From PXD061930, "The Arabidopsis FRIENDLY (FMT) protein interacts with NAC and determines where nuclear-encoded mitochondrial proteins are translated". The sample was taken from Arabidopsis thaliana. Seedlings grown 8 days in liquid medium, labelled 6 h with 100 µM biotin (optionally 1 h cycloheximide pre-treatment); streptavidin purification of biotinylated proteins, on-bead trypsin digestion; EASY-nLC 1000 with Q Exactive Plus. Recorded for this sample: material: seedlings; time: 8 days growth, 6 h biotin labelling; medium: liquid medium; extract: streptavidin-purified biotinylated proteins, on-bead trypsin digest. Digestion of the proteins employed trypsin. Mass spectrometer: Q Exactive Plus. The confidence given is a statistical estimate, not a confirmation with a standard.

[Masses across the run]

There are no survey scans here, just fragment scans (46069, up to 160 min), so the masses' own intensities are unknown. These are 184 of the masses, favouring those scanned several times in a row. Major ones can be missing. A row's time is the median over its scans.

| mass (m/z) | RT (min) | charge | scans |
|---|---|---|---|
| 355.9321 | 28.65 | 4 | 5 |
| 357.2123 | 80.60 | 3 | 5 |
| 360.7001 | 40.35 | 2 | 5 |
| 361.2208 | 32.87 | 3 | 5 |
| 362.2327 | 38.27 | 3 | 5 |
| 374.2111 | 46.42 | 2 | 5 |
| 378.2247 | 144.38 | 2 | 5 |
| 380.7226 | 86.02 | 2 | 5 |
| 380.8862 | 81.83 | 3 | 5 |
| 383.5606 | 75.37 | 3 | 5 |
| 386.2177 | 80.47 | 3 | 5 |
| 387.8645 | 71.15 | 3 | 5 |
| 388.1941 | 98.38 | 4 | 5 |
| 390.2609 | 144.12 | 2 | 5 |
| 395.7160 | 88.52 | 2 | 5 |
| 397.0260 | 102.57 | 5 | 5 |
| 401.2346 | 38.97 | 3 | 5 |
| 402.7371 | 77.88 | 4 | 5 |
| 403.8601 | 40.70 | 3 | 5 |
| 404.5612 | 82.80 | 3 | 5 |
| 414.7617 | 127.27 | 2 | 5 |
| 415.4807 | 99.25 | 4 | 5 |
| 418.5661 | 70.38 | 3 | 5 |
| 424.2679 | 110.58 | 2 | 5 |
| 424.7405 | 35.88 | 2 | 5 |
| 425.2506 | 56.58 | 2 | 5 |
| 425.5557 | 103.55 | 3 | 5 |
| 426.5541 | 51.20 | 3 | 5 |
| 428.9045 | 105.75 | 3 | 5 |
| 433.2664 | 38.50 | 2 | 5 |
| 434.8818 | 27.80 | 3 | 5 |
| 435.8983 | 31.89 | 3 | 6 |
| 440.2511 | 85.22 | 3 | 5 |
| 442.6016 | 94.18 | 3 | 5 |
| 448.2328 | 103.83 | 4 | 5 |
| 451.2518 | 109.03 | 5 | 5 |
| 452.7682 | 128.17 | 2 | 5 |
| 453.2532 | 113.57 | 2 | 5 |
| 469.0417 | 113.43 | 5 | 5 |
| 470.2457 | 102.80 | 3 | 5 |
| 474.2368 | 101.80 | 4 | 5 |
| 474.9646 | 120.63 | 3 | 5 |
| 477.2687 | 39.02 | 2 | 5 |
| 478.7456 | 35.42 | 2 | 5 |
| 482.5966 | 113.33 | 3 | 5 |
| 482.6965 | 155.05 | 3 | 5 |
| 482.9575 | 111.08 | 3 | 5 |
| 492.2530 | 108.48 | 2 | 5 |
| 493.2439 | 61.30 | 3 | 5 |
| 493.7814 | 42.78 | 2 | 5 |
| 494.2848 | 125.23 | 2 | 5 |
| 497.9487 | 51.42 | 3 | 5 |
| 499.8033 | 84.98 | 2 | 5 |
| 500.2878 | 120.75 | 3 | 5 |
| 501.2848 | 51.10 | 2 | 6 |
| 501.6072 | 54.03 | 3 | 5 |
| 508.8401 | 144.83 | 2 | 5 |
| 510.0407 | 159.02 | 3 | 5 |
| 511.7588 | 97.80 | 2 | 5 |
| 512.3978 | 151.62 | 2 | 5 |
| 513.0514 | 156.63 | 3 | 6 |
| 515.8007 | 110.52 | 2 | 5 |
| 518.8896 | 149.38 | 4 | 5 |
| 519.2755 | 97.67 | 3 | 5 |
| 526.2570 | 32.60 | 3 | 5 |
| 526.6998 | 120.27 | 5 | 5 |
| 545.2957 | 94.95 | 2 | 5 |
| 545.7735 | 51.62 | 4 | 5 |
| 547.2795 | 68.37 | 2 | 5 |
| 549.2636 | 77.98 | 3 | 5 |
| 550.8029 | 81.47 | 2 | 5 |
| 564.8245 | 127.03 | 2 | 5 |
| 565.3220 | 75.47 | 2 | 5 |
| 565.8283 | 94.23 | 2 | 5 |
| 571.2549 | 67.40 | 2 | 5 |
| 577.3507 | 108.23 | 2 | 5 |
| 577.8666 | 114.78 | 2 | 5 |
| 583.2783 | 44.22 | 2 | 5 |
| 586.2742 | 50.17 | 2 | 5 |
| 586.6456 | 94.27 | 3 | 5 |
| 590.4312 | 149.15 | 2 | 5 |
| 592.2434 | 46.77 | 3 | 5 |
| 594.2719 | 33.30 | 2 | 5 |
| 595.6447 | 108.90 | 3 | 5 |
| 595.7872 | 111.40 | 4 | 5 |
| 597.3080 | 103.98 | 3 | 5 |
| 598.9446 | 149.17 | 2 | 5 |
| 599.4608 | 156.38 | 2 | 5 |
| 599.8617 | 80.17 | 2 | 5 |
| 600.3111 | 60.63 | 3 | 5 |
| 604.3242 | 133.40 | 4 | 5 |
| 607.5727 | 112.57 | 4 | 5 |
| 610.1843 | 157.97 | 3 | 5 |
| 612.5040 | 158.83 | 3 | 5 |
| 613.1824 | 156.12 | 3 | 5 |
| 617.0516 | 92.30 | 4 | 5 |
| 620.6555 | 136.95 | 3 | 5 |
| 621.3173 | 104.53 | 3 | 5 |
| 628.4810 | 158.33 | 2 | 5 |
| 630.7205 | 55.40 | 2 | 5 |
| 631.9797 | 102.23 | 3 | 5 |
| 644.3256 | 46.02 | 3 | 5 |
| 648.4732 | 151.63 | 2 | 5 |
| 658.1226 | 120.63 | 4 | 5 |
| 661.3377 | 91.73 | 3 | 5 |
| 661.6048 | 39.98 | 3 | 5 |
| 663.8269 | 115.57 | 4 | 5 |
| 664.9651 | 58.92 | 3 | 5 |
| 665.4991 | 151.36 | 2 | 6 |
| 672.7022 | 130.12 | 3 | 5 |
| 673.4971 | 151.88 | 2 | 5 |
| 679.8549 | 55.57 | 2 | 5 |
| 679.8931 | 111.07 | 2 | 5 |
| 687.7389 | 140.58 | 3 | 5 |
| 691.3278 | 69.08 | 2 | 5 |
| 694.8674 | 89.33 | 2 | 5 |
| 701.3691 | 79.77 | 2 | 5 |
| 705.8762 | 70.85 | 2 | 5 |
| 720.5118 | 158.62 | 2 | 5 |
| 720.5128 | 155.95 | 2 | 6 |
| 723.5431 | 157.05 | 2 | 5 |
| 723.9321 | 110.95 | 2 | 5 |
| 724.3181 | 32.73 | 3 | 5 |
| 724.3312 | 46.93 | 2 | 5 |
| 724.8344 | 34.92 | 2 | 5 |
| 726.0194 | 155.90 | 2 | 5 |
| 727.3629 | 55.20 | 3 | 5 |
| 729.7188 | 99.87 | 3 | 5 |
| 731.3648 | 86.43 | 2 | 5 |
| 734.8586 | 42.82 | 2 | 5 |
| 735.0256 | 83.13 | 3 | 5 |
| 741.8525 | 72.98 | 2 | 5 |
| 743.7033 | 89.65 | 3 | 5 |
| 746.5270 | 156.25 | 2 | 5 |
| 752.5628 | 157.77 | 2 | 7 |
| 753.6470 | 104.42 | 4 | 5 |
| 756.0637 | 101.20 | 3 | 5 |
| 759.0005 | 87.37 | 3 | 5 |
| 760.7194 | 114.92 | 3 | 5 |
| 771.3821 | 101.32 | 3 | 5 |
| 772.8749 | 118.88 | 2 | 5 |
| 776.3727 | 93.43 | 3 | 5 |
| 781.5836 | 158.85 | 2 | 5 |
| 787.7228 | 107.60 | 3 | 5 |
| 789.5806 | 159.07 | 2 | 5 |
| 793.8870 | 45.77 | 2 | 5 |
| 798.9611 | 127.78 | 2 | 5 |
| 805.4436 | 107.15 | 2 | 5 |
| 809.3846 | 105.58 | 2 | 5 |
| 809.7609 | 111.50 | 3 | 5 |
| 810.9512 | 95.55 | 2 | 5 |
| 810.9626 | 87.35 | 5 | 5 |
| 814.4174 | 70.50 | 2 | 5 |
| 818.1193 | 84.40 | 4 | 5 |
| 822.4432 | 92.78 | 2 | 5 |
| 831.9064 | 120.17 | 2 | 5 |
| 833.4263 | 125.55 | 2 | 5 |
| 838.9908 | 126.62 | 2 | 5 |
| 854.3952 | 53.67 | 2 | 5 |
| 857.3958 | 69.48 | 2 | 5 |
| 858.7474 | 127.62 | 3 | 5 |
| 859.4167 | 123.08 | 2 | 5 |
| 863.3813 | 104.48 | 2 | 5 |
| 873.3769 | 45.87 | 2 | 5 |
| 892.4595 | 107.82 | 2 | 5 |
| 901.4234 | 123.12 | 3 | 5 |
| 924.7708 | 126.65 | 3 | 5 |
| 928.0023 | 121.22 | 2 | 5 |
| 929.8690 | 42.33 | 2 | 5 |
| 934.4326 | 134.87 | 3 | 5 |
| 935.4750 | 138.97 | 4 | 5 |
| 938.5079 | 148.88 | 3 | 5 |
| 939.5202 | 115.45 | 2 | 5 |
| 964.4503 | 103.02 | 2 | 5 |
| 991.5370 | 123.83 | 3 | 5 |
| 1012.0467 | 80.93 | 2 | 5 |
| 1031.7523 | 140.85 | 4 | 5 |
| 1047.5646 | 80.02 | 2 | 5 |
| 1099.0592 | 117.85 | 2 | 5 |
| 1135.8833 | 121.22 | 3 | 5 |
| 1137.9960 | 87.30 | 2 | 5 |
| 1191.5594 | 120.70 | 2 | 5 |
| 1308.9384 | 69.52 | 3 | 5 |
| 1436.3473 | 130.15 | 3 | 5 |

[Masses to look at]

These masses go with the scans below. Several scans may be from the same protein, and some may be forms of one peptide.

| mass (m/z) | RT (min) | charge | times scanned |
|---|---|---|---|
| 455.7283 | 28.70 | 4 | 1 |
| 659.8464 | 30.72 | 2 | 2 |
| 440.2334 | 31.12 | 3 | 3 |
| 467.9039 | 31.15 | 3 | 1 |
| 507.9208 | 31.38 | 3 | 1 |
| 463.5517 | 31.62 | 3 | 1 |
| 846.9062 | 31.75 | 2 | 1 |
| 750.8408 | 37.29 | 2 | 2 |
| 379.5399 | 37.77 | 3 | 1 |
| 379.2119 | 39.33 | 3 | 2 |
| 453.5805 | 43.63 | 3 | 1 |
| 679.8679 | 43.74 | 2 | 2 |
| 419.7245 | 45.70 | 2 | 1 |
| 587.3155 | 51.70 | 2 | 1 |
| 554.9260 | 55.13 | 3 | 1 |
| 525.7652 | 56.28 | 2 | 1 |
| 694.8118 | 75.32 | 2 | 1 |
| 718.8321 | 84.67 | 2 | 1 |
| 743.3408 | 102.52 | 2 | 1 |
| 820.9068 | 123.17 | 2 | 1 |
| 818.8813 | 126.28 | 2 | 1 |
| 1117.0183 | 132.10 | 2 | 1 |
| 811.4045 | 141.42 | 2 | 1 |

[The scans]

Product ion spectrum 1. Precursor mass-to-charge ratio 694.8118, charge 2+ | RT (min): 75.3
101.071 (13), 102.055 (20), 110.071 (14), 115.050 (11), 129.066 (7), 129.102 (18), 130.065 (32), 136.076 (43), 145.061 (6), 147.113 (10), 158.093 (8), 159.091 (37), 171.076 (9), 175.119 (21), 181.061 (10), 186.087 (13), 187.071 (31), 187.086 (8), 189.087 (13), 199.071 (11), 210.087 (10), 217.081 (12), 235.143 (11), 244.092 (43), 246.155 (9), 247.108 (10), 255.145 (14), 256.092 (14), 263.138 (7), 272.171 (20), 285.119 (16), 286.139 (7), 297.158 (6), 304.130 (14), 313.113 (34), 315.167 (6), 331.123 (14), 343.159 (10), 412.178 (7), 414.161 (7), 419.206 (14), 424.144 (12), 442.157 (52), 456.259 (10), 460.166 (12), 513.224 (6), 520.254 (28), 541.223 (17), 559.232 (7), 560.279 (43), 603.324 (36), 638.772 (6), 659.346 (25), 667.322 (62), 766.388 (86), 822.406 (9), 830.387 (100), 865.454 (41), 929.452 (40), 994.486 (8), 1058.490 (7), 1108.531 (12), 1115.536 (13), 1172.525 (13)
Assignments: 102.055 is a1, 115.050 is GG internal, 136.076 is immonium Y, 145.061 is SG internal, 158.093 is y1-NH3, 175.119 is y1, 187.071 is GE internal, 189.087 is a2, 199.071 is b2-H2O, 217.081 is b2, 235.143 is VY-CO internal, 244.092 is GGE internal, 255.145 is y2-NH3, 256.092 is b3-H2O, 263.138 is VY internal, 272.171 is y2, 286.139 is GEV internal, 313.113 is b4-H2O, 331.123 is b4, 343.159 is GGEV internal, 419.206 is y3, 442.157 is b5-H2O, 456.259 is y4-CH4SO, 460.166 is b5, 520.254 is y4, 541.223 is b6-H2O, 559.232 is b6, 603.324 is y5-CH4SO, 667.322 is y5, 766.388 is y6-CH4SO, 830.387 is y6, 865.454 is y7-CH4SO, 929.452 is y7, 1058.490 is y8, 1172.525 is y10
Peptide call: ESGGEVYFTM[+15.9949]PR - confident
Source protein: Protein kinase domain-containing protein (AN1_LOCUS6378, A0A654EQ67)

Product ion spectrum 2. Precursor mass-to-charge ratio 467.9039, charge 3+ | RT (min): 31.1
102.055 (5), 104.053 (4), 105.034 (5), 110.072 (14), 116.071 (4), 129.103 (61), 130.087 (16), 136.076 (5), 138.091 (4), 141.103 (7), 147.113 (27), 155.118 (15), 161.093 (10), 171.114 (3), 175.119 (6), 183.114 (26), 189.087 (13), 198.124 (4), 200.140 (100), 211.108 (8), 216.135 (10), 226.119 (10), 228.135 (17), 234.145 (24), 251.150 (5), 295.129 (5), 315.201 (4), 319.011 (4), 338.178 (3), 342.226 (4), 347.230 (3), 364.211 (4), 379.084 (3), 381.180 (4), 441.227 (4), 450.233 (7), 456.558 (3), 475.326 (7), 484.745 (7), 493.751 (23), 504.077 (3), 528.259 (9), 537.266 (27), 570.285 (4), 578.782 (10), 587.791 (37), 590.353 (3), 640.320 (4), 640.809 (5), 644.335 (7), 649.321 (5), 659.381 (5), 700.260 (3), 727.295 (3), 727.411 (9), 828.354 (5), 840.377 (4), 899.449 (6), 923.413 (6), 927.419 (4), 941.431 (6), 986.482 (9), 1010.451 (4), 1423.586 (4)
Assignments: 110.072 is immonium H, 129.103 is y1-H2O, 130.087 is y1-NH3, 147.113 is y1, 161.093 is TS-CO internal, 189.087 is TS internal, 200.140 is a2, 211.108 is b2-NH3, 216.135 is y2-H2O, 228.135 is b2, 234.145 is y2, 347.230 is y3, 364.211 is y6(2+), 441.227 is y8-H2O(2+), 450.233 is y8(2+), 475.326 is y4, 484.745 is y9-H2O(2+), 493.751 is y9(2+), 528.259 is y10-H2O(2+), 537.266 is y10(2+), 578.782 is y11-H2O(2+), 587.791 is y11(2+), 590.353 is y5, 644.335 is y12(2+), 727.411 is y6
Peptide call: NLTSSGDHDKISK - confident
Source protein: Protein VAC14 homolog (VAC14, Q9ZU97)

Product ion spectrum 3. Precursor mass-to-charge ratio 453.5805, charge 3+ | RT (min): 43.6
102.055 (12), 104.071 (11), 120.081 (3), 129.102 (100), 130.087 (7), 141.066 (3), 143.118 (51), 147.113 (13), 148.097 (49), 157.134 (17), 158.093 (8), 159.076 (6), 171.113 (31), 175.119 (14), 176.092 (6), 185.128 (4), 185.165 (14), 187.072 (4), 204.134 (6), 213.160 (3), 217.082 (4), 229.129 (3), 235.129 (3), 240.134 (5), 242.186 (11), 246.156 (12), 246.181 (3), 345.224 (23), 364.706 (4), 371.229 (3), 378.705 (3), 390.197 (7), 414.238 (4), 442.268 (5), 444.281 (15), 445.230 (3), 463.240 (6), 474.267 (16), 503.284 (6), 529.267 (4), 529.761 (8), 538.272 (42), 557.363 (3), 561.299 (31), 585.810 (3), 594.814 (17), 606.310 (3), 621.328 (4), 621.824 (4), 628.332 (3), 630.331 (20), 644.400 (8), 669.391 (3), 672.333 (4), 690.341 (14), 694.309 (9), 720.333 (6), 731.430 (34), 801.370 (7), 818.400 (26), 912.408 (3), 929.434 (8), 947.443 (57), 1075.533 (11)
Assignments: 102.055 is immonium E, 143.118 is a2, 157.134 is AI-CO internal, 158.093 is y1-NH3, 171.113 is b2, 175.119 is y1, 185.128 is AI internal, 217.082 is ES internal, 229.129 is y2-NH3, 242.186 is IK internal, 246.156 is y2, 345.224 is y3, 371.229 is IKE internal, 442.268 is AIKE internal, 474.267 is y4, 529.267 is y9-H2O(2+), 529.761 is y9-NH3(2+), 538.272 is y9(2+), 561.299 is y5, 585.810 is y10-H2O(2+), 594.814 is y10(2+), 621.328 is y11-H2O(2+), 621.824 is y11-NH3(2+), 630.331 is y11(2+), 669.391 is b6, 672.333 is y6-H2O, 690.341 is y6, 801.370 is y7-NH3, 818.400 is y7, 929.434 is y8-H2O, 947.443 is y8, 1075.533 is y9
Peptide call: VAIKEQESEVAR - confident
Source protein: Protein kinase domain-containing protein (AN1_LOCUS6378, A0A654EQ67)

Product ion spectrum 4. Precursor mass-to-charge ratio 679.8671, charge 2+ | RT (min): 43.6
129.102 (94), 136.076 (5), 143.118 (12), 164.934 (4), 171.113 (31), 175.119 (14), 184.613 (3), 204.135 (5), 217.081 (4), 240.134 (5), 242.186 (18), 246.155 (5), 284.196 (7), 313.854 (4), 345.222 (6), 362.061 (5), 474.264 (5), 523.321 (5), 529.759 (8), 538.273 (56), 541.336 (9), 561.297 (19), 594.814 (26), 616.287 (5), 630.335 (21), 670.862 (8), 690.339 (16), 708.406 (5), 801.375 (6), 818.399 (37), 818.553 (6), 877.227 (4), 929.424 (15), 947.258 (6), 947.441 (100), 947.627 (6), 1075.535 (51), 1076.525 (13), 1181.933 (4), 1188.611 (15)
Same neutral mass as scan 3, at another charge and at about the same time. The peaks in common include that scan's y5, y6, y7, y8, y9, y9(2+), y10(2+) and y11(2+).
Assignments: 143.118 is a2, 171.113 is b2, 175.119 is y1, 217.081 is ES internal, 242.186 is IK internal, 246.155 is y2, 284.196 is b3, 345.222 is y3, 474.264 is y4, 523.321 is b5-H2O, 529.759 is y9-NH3(2+), 538.273 is y9(2+), 541.336 is b5, 561.297 is y5, 594.814 is y10(2+), 630.335 is y11(2+), 670.862 is p-H2O(2+), 690.339 is y6, 801.375 is y7-NH3, 818.399 is y7, 929.424 is y8-H2O, 947.441 is y8, 1075.535 is y9, 1188.611 is y10
Peptide call: VAIKEQESEVAR - confident
Source protein: Protein kinase domain-containing protein (AN1_LOCUS6378, A0A654EQ67)

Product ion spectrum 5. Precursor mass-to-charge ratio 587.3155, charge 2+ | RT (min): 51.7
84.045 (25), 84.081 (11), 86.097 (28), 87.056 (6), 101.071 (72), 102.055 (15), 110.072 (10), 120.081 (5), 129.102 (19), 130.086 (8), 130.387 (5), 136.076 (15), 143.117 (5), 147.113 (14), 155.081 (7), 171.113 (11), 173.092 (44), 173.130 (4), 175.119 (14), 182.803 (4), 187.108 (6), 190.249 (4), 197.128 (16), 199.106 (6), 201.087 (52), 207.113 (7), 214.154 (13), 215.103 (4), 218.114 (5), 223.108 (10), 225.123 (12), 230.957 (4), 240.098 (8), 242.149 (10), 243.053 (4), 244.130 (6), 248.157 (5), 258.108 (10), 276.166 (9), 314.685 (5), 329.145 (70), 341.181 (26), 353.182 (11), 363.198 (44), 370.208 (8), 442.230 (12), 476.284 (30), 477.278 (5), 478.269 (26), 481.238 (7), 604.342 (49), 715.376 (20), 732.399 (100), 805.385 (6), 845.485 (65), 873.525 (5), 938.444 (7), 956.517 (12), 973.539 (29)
Assignments: 84.045 is immonium E-H2O, 86.097 is immonium L/I, 101.071 is immonium Q, 102.055 is immonium E, 173.092 is a2, 175.119 is y1, 201.087 is b2, 214.154 is QI-CO internal, 240.098 is EQ-H2O internal, 242.149 is QI internal, 258.108 is EQ internal, 276.166 is y2, 329.145 is b3, 363.198 is y3, 370.208 is QIQ internal, 442.230 is b4, 476.284 is y4, 478.269 is y8-H2O(2+), 604.342 is y5, 715.376 is y6-NH3, 732.399 is y6, 845.485 is y7, 956.517 is y8-NH3, 973.539 is y8
Peptide call: AEQIQQLSTR - confident
Source protein: TRAF-type domain-containing protein (AXX17_At3g11910, A0A384L4W9)

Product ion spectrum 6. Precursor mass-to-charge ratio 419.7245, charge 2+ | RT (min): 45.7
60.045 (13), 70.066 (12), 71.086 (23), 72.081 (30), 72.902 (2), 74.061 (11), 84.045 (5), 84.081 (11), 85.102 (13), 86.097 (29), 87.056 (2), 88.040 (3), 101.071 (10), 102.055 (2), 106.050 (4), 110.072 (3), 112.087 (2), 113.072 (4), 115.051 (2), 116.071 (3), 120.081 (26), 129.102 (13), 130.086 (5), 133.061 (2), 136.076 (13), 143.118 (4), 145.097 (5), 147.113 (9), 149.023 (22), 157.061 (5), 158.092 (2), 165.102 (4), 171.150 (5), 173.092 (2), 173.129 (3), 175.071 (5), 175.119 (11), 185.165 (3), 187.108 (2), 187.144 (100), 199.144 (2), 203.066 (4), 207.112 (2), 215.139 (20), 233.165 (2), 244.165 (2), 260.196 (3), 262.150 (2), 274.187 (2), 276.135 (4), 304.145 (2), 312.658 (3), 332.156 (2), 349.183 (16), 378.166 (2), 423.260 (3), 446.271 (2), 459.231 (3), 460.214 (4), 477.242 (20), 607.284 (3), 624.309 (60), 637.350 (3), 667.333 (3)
Assignments: 60.045 is immonium S, 74.061 is a1, 84.045 is immonium Q-NH3, 86.097 is immonium L/I, 101.071 is immonium Q, 112.087 is immonium R-NH3, 120.081 is immonium F, 157.061 is SS-H2O internal, 158.092 is y1-NH3, 175.071 is SS internal, 175.119 is y1, 187.144 is a2, 215.139 is b2, 262.150 is y2, 276.135 is FQ internal, 304.145 is y5-NH3(2+), 312.658 is y5(2+), 332.156 is y3-NH3, 349.183 is y3, 459.231 is y4-H2O, 460.214 is y4-NH3, 477.242 is y4, 607.284 is y5-NH3, 624.309 is y5
Peptide call: TLFQSSR - confident
Source protein: Protein kinase domain-containing protein (AN1_LOCUS6378, A0A654EQ67)

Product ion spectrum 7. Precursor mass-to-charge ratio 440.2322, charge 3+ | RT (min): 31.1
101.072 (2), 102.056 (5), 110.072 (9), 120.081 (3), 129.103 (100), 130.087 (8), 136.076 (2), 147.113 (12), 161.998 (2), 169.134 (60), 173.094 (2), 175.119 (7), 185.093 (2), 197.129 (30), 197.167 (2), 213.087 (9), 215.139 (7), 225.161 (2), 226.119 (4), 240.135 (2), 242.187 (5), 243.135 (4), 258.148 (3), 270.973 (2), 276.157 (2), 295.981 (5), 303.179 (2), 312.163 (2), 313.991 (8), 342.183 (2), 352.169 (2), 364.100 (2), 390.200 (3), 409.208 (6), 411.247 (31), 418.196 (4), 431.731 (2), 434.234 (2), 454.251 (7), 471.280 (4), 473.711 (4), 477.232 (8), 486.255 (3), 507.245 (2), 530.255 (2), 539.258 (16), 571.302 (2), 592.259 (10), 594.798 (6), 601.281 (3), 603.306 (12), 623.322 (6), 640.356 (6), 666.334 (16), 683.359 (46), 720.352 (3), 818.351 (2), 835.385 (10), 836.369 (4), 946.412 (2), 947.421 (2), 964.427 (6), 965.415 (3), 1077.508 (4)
Assignments: 102.056 is immonium E, 129.103 is y1-H2O, 130.087 is y1-NH3, 147.113 is y1, 169.134 is b3-H2O(2+), 225.161 is b2-NH3, 242.187 is b2, 258.148 is y2-H2O, 276.157 is y2, 352.169 is y6-NH3(2+), 390.200 is y3, 418.196 is y7(2+), 434.234 is p-H2O(3+), 473.711 is y8-H2O(2+), 477.232 is y4, 486.255 is KLED internal, 530.255 is y9-H2O(2+), 539.258 is y9(2+), 592.259 is y5, 594.798 is y10-NH3(2+), 603.306 is y10(2+), 720.352 is y6, 818.351 is y7-NH3, 835.385 is y7, 946.412 is y8-H2O, 947.421 is y8-H2O 13C, 964.427 is y8, 1077.508 is y9
Peptide call: LKLEDKDSNEK - confident
Source protein: Protein kinase domain-containing protein (AN1_LOCUS6378, A0A654EQ67)

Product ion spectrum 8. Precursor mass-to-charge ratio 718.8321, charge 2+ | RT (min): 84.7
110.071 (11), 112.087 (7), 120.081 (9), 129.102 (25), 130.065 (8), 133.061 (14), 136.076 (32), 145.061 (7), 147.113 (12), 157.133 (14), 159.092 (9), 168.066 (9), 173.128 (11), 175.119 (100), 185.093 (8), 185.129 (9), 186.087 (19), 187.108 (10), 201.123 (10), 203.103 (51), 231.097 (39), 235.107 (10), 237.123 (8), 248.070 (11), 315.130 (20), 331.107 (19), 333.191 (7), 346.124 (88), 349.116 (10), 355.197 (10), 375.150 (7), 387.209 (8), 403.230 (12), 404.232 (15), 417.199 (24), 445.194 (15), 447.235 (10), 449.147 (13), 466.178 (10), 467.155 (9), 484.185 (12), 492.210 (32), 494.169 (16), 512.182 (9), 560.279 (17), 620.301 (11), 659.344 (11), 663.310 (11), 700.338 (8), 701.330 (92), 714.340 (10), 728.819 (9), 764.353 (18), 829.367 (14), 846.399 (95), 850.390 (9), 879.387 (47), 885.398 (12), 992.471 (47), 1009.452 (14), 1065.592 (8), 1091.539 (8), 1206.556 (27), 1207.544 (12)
Assignments: 129.102 is y1-H2O, 147.113 is y1, 159.092 is immonium W, 203.103 is a2, 231.097 is b2, 333.191 is y2, 346.124 is b3, 417.199 is a4, 445.194 is b4, 447.235 is y3, 663.310 is y5, 764.353 is y6, 879.387 is y7, 992.471 is y8, 1091.539 is y9, 1206.556 is y10
Peptide call: TEDVIDTSENWK - confident
Source protein: a variant or close relative of Protein kinase domain-containing protein (AN1_LOCUS6378, A0A654EQ67)

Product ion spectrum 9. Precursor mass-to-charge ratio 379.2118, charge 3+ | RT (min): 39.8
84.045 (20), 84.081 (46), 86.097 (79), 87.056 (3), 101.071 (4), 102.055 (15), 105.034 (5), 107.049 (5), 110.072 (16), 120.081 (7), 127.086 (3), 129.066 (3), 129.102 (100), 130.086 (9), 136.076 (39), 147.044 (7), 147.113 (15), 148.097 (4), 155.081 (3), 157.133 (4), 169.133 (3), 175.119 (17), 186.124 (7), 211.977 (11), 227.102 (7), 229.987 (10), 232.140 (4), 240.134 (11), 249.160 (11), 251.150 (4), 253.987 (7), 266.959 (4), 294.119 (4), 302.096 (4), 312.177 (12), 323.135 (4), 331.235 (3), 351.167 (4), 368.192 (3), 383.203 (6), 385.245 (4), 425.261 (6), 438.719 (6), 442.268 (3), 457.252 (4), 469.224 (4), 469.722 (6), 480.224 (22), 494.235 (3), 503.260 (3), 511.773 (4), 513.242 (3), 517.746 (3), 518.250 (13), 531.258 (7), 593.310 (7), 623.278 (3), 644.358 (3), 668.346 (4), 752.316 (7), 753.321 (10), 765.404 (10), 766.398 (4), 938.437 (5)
Assignments: 84.045 is immonium E-H2O, 84.081 is immonium K-NH3, 86.097 is immonium L/I, 87.056 is immonium N, 102.055 is immonium E, 110.072 is immonium H, 175.119 is y1, 312.177 is y2, 383.203 is y6(2+), 425.261 is y3, 438.719 is y7-H2O(2+), 494.235 is NEIH internal, 503.260 is y8-NH3(2+), 511.773 is y8(2+), 668.346 is y5, 765.404 is y6
Peptide call: IKEPNEIHR - confident
Source protein: Protein kinase domain-containing protein (AN1_LOCUS6378, A0A654EQ67)

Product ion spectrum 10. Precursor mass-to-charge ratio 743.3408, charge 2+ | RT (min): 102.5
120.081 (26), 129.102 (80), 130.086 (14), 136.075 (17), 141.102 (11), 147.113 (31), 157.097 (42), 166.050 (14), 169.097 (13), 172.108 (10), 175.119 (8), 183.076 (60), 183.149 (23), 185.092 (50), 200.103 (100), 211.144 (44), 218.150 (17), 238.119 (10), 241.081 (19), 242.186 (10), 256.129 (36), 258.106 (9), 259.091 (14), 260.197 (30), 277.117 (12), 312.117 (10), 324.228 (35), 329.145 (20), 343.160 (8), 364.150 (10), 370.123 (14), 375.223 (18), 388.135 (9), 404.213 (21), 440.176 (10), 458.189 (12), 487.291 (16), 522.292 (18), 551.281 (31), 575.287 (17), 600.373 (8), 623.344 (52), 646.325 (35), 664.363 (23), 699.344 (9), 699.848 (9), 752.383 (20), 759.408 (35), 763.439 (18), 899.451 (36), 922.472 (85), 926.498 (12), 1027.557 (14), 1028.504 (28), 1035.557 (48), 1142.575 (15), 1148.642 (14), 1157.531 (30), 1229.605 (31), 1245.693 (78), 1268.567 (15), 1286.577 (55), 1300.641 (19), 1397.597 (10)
Assignments: 120.081 is immonium F, 129.102 is y1-H2O, 130.086 is y1-NH3, 147.113 is y1, 172.108 is a2, 183.076 is b2-NH3, 200.103 is b2, 260.197 is y2, 312.117 is b3-NH3, 329.145 is b3, 364.150 is TFD internal, 370.123 is EEE-H2O internal, 375.223 is y3, 388.135 is EEE internal, 440.176 is b4-H2O, 458.189 is b4, 522.292 is y4, 623.344 is y5, 752.383 is y6, 899.451 is y7, 1157.531 is y9, 1268.567 is y10-H2O, 1286.577 is y10, 1397.597 is y11-NH3
Peptide call: AQEEEFETFDLK - confident
Source protein: Protein kinase domain-containing protein (AN1_LOCUS6378, A0A654EQ67)
Likely co-fragmented peptide: KLPLIYLAANSGAR, charge 2, m/z 743.94; its peaks: 175.119 is y1, 242.186 is b2, 575.287 is y6, 646.325 is y7, 759.408 is y8, 922.472 is y9, 1035.557 is y10, 1148.642 is y11, 1245.693 is y12

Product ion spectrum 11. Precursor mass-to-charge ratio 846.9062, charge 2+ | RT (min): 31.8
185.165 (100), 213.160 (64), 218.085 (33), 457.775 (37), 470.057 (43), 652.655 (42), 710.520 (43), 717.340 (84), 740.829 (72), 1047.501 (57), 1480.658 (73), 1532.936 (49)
Assignments: 185.165 is a2, 213.160 is b2, 717.340 is y6, 1047.501 is y9
Peptide call: IVTDSESDKPENTEK isolated at M+1 - tentative
Source protein: TRAF-type domain-containing protein (AXX17_At3g11910, A0A384L4W9), if the peptide is right

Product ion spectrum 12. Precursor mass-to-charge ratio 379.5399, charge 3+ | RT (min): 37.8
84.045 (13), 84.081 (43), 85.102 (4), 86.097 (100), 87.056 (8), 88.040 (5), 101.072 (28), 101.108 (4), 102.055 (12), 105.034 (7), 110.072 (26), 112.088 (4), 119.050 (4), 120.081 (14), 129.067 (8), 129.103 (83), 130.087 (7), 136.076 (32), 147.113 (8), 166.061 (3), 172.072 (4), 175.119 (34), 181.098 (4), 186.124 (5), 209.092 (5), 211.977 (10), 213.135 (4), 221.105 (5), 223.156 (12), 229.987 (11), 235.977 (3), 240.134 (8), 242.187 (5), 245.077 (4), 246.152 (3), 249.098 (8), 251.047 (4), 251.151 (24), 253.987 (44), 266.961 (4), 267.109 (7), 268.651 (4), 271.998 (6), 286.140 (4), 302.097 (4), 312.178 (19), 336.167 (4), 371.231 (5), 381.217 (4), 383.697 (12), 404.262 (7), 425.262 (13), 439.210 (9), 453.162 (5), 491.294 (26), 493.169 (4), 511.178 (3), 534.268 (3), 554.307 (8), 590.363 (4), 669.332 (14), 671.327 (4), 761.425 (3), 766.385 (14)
Compared with scan 9, the neutral mass is about 0.98 Da heavier. The peaks in common include scan 9's y1, y2 and y3. Shifted by that mass, divided by the ion's charge: scan 9's y5 to 669.332, y6 to 766.385, y6(2+) to 383.697.
Assignments: 84.045 is immonium E-H2O, 84.081 is immonium K-NH3, 86.097 is immonium L/I, 101.108 is immonium K, 102.055 is immonium E, 110.072 is immonium H, 112.088 is immonium R-NH3, 175.119 is y1, 213.135 is y3(2+), 242.187 is b2, 268.651 is y4-H2O(2+), 312.178 is y2, 371.231 is b3, 383.697 is y6(2+), 425.262 is y3, 439.210 is y7-H2O(2+), 554.307 is y4, 669.332 is y5, 766.385 is y6
Peptide call: IKEPN[+0.9840]EIHR - confident
Source protein: Protein kinase domain-containing protein (AN1_LOCUS6378, A0A654EQ67)

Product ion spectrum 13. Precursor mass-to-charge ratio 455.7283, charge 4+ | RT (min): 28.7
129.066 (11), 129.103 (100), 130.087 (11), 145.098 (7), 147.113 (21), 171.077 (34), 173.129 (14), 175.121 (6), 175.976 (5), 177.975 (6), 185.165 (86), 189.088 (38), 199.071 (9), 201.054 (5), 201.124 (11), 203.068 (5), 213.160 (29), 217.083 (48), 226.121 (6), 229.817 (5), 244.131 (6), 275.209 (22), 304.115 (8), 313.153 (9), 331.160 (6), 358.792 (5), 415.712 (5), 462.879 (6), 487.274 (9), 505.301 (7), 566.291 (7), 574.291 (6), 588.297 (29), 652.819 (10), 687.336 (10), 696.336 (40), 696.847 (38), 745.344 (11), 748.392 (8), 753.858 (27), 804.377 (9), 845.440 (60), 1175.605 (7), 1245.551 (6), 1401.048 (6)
Assignments: 129.103 is y1-H2O, 130.087 is y1-NH3, 147.113 is y1, 173.129 is VT-CO internal, 185.165 is a2, 189.088 is TD-CO internal, 199.071 is TD-H2O internal, 201.124 is VT internal, 203.068 is DS internal, 213.160 is b2, 217.083 is TD internal, 244.131 is DK internal, 275.209 is y2, 304.115 is TDS internal, 313.153 is SDK-H2O internal, 331.160 is SDK internal, 487.274 is y8(2+), 505.301 is y4, 588.297 is y10(2+), 652.819 is y11(2+), 687.336 is y12-H2O(2+), 696.336 is y12(2+), 745.344 is y13-NH3(2+), 748.392 is y6, 753.858 is y13(2+), 804.377 is y14(2+), 845.440 is y7, 1175.605 is y10
Peptide call: IVTDSESDKPENTEKK - confident
Source protein: TRAF-type domain-containing protein (AXX17_At3g11910, A0A384L4W9)

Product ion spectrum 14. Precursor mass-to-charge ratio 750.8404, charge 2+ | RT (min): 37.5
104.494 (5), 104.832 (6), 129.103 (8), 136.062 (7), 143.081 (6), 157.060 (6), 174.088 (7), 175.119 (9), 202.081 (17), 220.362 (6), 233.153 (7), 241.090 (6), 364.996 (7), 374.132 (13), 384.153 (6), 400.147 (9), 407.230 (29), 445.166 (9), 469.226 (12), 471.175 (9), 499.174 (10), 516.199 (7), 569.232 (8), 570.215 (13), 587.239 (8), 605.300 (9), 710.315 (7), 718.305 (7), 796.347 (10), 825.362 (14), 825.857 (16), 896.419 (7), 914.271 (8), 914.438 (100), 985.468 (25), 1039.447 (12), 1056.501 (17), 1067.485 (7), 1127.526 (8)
Assignments: 129.103 is y1-H2O, 143.081 is AA internal, 174.088 is a2, 202.081 is b2, 241.090 is b3-H2O, 374.132 is b4, 445.166 is b5, 499.174 is b6-NH3, 516.199 is b6, 569.232 is b7-H2O, 570.215 is b7-NH3, 587.239 is b7, 605.300 is y5, 896.419 is y8-H2O, 914.438 is y8, 985.468 is y9, 1056.501 is y10, 1127.526 is y11
Peptide call: NSGDAAAPPDAHSYK - fairly confident
Source protein: Protein kinase domain-containing protein (AN1_LOCUS6378, A0A654EQ67)

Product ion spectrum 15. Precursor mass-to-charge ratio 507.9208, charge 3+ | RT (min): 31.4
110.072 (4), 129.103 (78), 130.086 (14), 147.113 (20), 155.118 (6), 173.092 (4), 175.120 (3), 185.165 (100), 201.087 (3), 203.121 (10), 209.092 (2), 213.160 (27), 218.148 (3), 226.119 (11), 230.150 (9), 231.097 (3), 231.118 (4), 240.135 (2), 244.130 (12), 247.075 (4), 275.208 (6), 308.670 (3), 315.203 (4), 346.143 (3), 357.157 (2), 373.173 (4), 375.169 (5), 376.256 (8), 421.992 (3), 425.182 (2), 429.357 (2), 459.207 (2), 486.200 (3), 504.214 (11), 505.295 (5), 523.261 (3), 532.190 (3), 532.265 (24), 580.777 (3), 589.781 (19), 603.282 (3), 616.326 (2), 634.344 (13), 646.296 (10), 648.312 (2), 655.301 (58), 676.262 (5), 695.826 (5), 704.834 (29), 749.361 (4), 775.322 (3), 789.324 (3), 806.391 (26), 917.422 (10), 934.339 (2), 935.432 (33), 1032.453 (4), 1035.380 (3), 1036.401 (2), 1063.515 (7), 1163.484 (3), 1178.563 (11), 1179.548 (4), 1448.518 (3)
Assignments: 129.103 is y1-H2O, 130.086 is y1-NH3, 147.113 is y1, 185.165 is a2, 203.121 is VM-CO internal, 213.160 is b2, 230.150 is TK internal, 231.097 is ET internal, 231.118 is VM internal, 244.130 is DK internal, 247.075 is MD internal, 275.208 is y2, 308.670 is y5-H2O(2+), 346.143 is VMD internal, 373.173 is DKE internal, 375.169 is MDK internal, 376.256 is y3, 504.214 is MDKE internal, 505.295 is y4, 523.261 is y9-H2O(2+), 532.265 is y9(2+), 580.777 is y10-H2O(2+), 589.781 is y10(2+), 616.326 is y5-H2O, 634.344 is y5, 646.296 is y11-H2O(2+), 655.301 is y11(2+), 695.826 is y12-H2O(2+), 704.834 is y12(2+), 749.361 is y6, 806.391 is y7, 917.422 is y8-H2O, 935.432 is y8, 1178.563 is y10
Peptide call: IVMDKEGDEETKK - confident
Source protein: TRAF-type domain-containing protein (AXX17_At3g11910, A0A384L4W9)

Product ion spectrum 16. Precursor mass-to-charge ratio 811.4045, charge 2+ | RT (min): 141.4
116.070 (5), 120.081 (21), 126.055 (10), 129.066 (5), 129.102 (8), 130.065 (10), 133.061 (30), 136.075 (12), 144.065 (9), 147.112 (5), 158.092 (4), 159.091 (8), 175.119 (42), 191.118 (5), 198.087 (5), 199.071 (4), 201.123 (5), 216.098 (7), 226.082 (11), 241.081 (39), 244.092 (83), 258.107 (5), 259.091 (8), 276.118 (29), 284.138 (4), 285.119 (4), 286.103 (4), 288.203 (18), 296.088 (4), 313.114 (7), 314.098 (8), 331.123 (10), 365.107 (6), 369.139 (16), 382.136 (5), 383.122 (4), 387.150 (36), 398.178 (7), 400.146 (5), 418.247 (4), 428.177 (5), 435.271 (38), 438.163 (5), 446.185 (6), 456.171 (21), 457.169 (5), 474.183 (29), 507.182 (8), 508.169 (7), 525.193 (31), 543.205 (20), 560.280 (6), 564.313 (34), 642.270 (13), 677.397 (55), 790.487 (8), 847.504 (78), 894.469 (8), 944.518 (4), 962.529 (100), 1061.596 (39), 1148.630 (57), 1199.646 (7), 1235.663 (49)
Assignments: 116.070 is a1, 120.081 is immonium F, 144.065 is b1, 158.092 is y1-NH3, 175.119 is y1, 198.087 is QS-H2O internal, 216.098 is QS internal, 241.081 is b2-H2O, 244.092 is DQ internal, 259.091 is b2, 288.203 is y2, 313.114 is DQS-H2O internal, 331.123 is DQS internal, 369.139 is b3-H2O, 387.150 is b3, 418.247 is y3-NH3, 435.271 is y3, 446.185 is a4, 456.171 is b4-H2O, 474.183 is b4, 543.205 is b5-H2O, 564.313 is y4, 642.270 is b6-H2O, 677.397 is y5, 790.487 is y6, 847.504 is y7, 944.518 is y8-H2O, 962.529 is y8, 1061.596 is y9, 1148.630 is y10, 1235.663 is y11
Peptide call: [+42.0106]-TDQSSVDGILEFLR - confident
Source protein: Protein kinase domain-containing protein (AN1_LOCUS6378, A0A654EQ67)

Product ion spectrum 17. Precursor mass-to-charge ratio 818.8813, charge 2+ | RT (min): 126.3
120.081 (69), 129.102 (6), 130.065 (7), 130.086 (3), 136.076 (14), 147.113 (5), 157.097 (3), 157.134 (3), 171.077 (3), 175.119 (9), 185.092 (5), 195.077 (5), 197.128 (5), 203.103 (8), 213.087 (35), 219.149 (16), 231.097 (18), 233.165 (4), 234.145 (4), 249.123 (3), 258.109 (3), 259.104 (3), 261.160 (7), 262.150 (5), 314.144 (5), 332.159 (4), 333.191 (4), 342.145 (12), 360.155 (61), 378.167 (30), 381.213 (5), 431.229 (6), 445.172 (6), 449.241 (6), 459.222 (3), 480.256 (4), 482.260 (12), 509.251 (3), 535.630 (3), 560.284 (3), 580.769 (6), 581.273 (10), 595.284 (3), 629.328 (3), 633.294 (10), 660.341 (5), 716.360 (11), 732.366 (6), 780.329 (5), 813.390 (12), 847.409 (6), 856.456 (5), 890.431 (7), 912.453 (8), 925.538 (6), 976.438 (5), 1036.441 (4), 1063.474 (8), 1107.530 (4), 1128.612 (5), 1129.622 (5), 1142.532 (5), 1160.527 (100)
Assignments: 120.081 is immonium F, 129.102 is y1-H2O, 130.086 is y1-NH3, 147.113 is y1, 157.097 is PS-CO internal, 185.092 is PS internal, 197.128 is VP internal, 203.103 is a2, 213.087 is b2-H2O, 231.097 is b2, 234.145 is y2, 249.123 is TF internal, 360.155 is b3-H2O, 378.167 is b3, 381.213 is y3, 431.229 is FVPS internal, 445.172 is PSEM internal, 459.222 is b4-H2O, 482.260 is y4, 580.769 is y10(2+), 629.328 is y5, 716.360 is y6, 847.409 is y7, 976.438 is y8, 1063.474 is y9, 1160.527 is y10
Peptide call: ETFVPSEMSFTFSK - confident
Source protein: a variant or close relative of Protein kinase domain-containing protein (AN1_LOCUS6378, A0A654EQ67)
Likely co-fragmented peptide: SGGGIHEFSDSQFGHVFAFGESR, charge 3, m/z 819.04; its peaks: 175.119 is y1, 259.104 is b4, 262.150 is y2, 595.284 is y5, 813.390 is y7, 912.453 is y8

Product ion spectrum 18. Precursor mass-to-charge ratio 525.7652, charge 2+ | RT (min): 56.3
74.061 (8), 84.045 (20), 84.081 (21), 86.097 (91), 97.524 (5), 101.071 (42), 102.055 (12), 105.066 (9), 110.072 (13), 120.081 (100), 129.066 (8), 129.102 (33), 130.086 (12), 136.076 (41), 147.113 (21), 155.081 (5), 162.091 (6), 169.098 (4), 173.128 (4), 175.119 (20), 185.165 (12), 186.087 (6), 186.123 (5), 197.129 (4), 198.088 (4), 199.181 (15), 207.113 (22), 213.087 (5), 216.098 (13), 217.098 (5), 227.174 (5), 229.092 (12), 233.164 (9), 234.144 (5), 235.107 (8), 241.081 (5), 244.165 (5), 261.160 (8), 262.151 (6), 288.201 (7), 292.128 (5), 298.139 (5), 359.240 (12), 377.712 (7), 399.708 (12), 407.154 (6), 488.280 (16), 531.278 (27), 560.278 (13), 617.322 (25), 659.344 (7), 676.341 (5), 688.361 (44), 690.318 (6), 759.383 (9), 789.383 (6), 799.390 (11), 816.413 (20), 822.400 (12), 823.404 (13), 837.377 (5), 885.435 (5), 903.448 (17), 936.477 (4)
Assignments: 84.045 is immonium E-H2O, 86.097 is immonium L/I, 101.071 is immonium Q, 102.055 is immonium E, 120.081 is immonium F, 175.119 is y1, 198.088 is SQ-H2O internal, 207.113 is a2, 216.098 is SQ internal, 217.098 is b2-H2O, 235.107 is b2, 288.201 is y2, 359.240 is y3, 399.708 is y7-H2O(2+), 488.280 is y4, 617.322 is y5, 688.361 is y6, 799.390 is y7-NH3, 816.413 is y7, 885.435 is y8-H2O, 903.448 is y8
Peptide call: FSQAEEALR - confident
Source protein: Protein kinase domain-containing protein (AN1_LOCUS6378, A0A654EQ67)

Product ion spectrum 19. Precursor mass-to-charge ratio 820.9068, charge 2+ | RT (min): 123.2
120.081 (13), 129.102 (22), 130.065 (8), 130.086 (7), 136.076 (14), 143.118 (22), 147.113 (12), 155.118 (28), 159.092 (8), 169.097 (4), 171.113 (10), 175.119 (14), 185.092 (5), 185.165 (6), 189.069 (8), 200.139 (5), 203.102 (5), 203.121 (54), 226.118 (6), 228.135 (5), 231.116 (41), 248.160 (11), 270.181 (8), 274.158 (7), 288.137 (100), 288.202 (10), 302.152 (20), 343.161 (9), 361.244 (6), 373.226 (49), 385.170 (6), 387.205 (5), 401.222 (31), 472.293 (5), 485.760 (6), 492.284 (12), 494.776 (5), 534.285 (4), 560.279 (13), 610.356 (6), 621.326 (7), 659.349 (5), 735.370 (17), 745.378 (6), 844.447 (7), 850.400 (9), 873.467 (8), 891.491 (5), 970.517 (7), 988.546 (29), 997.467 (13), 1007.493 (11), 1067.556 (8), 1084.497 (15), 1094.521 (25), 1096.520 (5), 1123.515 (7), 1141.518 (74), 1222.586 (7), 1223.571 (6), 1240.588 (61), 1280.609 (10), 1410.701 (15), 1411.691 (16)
Assignments: 120.081 is immonium F, 129.102 is y1-H2O, 130.086 is y1-NH3, 143.118 is GI-CO internal, 147.113 is y1, 171.113 is GI internal, 189.069 is MG internal, 203.121 is a2, 231.116 is b2, 248.160 is y2, 270.181 is GIV internal, 288.137 is b3, 302.152 is MGI internal, 361.244 is y3, 373.226 is a4, 401.222 is b4, 492.284 is y4, 621.326 is y5, 735.370 is y6, 850.400 is y7, 997.467 is y8, 1084.497 is y9, 1123.515 is y10-H2O, 1141.518 is y10, 1222.586 is y11-H2O, 1223.571 is y11-NH3, 1240.588 is y11, 1410.701 is y13
Peptide call: VMGIVGSFDNEMLTK - confident
Source protein: Protein kinase domain-containing protein (AN1_LOCUS6378, A0A654EQ67)

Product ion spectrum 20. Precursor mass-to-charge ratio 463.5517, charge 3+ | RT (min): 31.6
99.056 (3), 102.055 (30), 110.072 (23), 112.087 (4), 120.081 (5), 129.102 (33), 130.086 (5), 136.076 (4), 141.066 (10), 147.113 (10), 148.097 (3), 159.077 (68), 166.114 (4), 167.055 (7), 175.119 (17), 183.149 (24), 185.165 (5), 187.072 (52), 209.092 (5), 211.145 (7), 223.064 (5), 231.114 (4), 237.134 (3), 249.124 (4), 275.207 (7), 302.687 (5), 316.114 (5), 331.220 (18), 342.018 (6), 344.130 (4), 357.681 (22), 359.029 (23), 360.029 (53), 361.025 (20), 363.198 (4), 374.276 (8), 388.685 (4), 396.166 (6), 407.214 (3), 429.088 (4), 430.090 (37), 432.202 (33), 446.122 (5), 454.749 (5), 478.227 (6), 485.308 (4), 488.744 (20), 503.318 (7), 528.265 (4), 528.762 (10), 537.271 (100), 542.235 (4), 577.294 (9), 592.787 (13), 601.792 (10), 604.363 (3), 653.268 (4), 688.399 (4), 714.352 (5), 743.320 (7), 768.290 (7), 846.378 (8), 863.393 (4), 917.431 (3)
Assignments: 102.055 is immonium E, 112.087 is immonium R-NH3, 159.077 is a2, 166.114 is y2(2+), 175.119 is y1, 183.149 is PI-CO internal, 187.072 is b2, 211.145 is PI internal, 316.114 is b3, 331.220 is y2, 388.685 is y6(2+), 432.202 is y7(2+), 488.744 is y8(2+), 528.265 is y9-H2O(2+), 528.762 is y9-NH3(2+), 537.271 is y9(2+), 592.787 is y10-H2O(2+), 601.792 is y10(2+), 846.378 is y7-NH3, 863.393 is y7
Peptide call: DAEPISSENDRR - confident
Source protein: Protein kinase domain-containing protein (AN1_LOCUS6378, A0A654EQ67)

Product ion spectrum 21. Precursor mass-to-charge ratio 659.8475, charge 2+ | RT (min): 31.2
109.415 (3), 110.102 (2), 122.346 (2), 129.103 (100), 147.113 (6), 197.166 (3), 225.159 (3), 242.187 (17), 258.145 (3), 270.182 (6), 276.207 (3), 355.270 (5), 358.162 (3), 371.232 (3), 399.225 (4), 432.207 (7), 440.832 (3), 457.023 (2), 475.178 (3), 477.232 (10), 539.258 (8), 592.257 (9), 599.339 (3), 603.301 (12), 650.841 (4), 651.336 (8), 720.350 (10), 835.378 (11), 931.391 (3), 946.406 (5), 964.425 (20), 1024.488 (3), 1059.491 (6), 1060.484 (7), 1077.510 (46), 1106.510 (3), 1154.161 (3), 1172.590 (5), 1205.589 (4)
The same neutral mass as scan 7, in a different charge state and at about the same time. Recurring here: scan 7's y4, y5, y6, y7, y8, y9, y9(2+) and y10(2+).
Assignments: 129.103 is y1-H2O, 147.113 is y1, 225.159 is b2-NH3, 242.187 is b2, 258.145 is y2-H2O, 355.270 is b3, 358.162 is LED internal, 371.232 is KLE internal, 477.232 is y4, 539.258 is y9(2+), 592.257 is y5, 599.339 is b5, 603.301 is y10(2+), 650.841 is p-H2O(2+), 651.336 is p-NH3(2+), 720.350 is y6, 835.378 is y7, 946.406 is y8-H2O, 964.425 is y8, 1059.491 is y9-H2O, 1060.484 is y9-NH3, 1077.510 is y9, 1172.590 is b10, 1205.589 is y10
Peptide call: LKLEDKDSNEK - confident
Source protein: Protein kinase domain-containing protein (AN1_LOCUS6378, A0A654EQ67)

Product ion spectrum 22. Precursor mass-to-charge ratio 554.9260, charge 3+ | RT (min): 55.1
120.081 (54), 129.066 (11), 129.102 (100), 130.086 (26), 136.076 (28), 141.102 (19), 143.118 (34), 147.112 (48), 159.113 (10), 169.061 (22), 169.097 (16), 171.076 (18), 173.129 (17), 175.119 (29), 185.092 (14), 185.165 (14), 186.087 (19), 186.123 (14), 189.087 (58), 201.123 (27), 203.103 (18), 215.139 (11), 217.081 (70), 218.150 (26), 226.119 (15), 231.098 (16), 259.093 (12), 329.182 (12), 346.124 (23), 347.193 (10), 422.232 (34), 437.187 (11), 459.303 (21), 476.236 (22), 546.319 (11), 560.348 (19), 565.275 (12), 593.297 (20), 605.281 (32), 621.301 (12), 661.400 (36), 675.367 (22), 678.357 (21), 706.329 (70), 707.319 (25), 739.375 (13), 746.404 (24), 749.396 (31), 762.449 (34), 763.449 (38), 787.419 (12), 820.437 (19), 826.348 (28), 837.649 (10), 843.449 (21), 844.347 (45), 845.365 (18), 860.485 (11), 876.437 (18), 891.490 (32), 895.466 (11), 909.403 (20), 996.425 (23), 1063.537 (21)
Assignments: 120.081 is immonium F, 129.102 is y1-H2O, 130.086 is y1-NH3, 147.112 is y1, 201.123 is y2-NH3, 218.150 is y2, 329.182 is y3-H2O, 347.193 is y3, 476.236 is y4, 605.281 is y5, 706.329 is y6, 826.348 is b9-H2O, 844.347 is b9, 876.437 is y8
Peptide call: FGAHSEGTGLTEEEAK - confident
Source protein: 1-acylglycerol-3-phosphate O-acyltransferase (At4g24160, O22975)

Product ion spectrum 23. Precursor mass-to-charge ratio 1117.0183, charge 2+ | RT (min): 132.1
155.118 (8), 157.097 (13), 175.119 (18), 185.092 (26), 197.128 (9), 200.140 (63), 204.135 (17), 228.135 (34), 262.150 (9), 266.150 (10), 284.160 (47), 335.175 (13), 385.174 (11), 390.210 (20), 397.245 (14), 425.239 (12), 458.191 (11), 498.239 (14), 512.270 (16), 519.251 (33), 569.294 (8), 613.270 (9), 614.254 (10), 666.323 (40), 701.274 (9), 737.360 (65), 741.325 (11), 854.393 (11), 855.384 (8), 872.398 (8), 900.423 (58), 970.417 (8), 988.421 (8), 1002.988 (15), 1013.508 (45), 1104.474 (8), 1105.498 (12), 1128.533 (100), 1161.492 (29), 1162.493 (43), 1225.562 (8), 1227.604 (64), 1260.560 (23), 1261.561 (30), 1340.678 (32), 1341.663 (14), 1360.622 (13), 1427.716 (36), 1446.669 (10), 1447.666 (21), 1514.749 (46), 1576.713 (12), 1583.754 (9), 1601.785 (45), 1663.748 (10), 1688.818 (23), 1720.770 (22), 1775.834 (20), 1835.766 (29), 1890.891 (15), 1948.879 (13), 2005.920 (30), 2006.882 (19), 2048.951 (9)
Assignments: 175.119 is y1, 200.140 is a2, 228.135 is b2, 262.150 is y2, 390.210 is y3, 458.191 is b4, 519.251 is y4, 666.323 is y5, 701.274 is b7-H2O, 737.360 is y6, 900.423 is y7, 988.421 is b10-H2O, 1013.508 is y8, 1105.498 is b11, 1128.533 is y9, 1227.604 is y10, 1340.678 is y11, 1427.716 is y12, 1514.749 is y13, 1601.785 is y14, 1688.818 is y15, 1775.834 is y16, 1890.891 is y17, 2005.920 is y18
Peptide call: NIDDSSSSSLVDLYAFEQSR - confident
Source protein: Protein kinase domain-containing protein (AN1_LOCUS6378, A0A654EQ67)

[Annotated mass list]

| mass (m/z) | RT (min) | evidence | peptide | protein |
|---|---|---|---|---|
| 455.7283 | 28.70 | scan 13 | IVTDSESDKPENTEKK | TRAF-type domain-containing protein (A0A384L4W9) |
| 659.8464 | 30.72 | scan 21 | LKLEDKDSNEK | Protein kinase domain-containing protein (A0A654EQ67) |
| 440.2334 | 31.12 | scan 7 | LKLEDKDSNEK | Protein kinase domain-containing protein (A0A654EQ67) |
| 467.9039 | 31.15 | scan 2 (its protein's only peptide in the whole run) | NLTSSGDHDKISK | VAC14 (rests on one peptide) |
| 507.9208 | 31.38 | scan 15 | IVMDKEGDEETKK | TRAF-type domain-containing protein (A0A384L4W9) |
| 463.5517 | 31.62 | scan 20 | DAEPISSENDRR | Protein kinase domain-containing protein (A0A654EQ67) |
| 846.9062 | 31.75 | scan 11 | IVTDSESDKPENTEK isolated at M+1 (uncertain) | TRAF-type domain-containing protein (A0A384L4W9), if the peptide is right |
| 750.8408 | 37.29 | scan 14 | NSGDAAAPPDAHSYK | Protein kinase domain-containing protein (A0A654EQ67) |
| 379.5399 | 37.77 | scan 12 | IKEPN[+0.9840]EIHR | Protein kinase domain-containing protein (A0A654EQ67) |
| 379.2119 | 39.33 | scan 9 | IKEPNEIHR | Protein kinase domain-containing protein (A0A654EQ67) |
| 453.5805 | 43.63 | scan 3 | VAIKEQESEVAR | Protein kinase domain-containing protein (A0A654EQ67) |
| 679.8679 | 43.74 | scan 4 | VAIKEQESEVAR | Protein kinase domain-containing protein (A0A654EQ67) |
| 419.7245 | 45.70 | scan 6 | TLFQSSR | Protein kinase domain-containing protein (A0A654EQ67) |
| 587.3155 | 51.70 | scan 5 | AEQIQQLSTR | TRAF-type domain-containing protein (A0A384L4W9) |
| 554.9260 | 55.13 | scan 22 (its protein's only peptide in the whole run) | FGAHSEGTGLTEEEAK | At4g24160 (rests on one peptide) |
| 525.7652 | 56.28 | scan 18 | FSQAEEALR | Protein kinase domain-containing protein (A0A654EQ67) |
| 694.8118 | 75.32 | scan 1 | ESGGEVYFTM[+15.9949]PR | Protein kinase domain-containing protein (A0A654EQ67) |
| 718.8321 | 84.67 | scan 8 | TEDVIDTSENWK | a variant or close relative of Protein kinase domain-containing protein (A0A654EQ67) |
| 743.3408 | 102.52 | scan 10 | AQEEEFETFDLK | Protein kinase domain-containing protein (A0A654EQ67) |
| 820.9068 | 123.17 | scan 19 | VMGIVGSFDNEMLTK | Protein kinase domain-containing protein (A0A654EQ67) |
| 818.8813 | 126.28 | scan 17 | ETFVPSEMSFTFSK | a variant or close relative of Protein kinase domain-containing protein (A0A654EQ67) |
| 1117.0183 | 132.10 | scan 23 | NIDDSSSSSLVDLYAFEQSR | Protein kinase domain-containing protein (A0A654EQ67) |
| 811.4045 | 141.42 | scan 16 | [+42.0106]-TDQSSVDGILEFLR | Protein kinase domain-containing protein (A0A654EQ67) |

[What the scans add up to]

- Scans 1, 3, 4, 6, 7, 8, 9, 10, 12, 14, 16, 17, 18, 19, 20, 21 and 23: 14 peptides of Protein kinase domain-containing protein (AN1_LOCUS6378, A0A654EQ67) or of its close relatives.
- Scans 5, 13 and 15: 3 peptides of TRAF-type domain-containing protein (AXX17_At3g11910, A0A384L4W9). These scans cover residues 299-308, 338-353 and 505-517 of its 572 residues. Scan 11 may belong here too.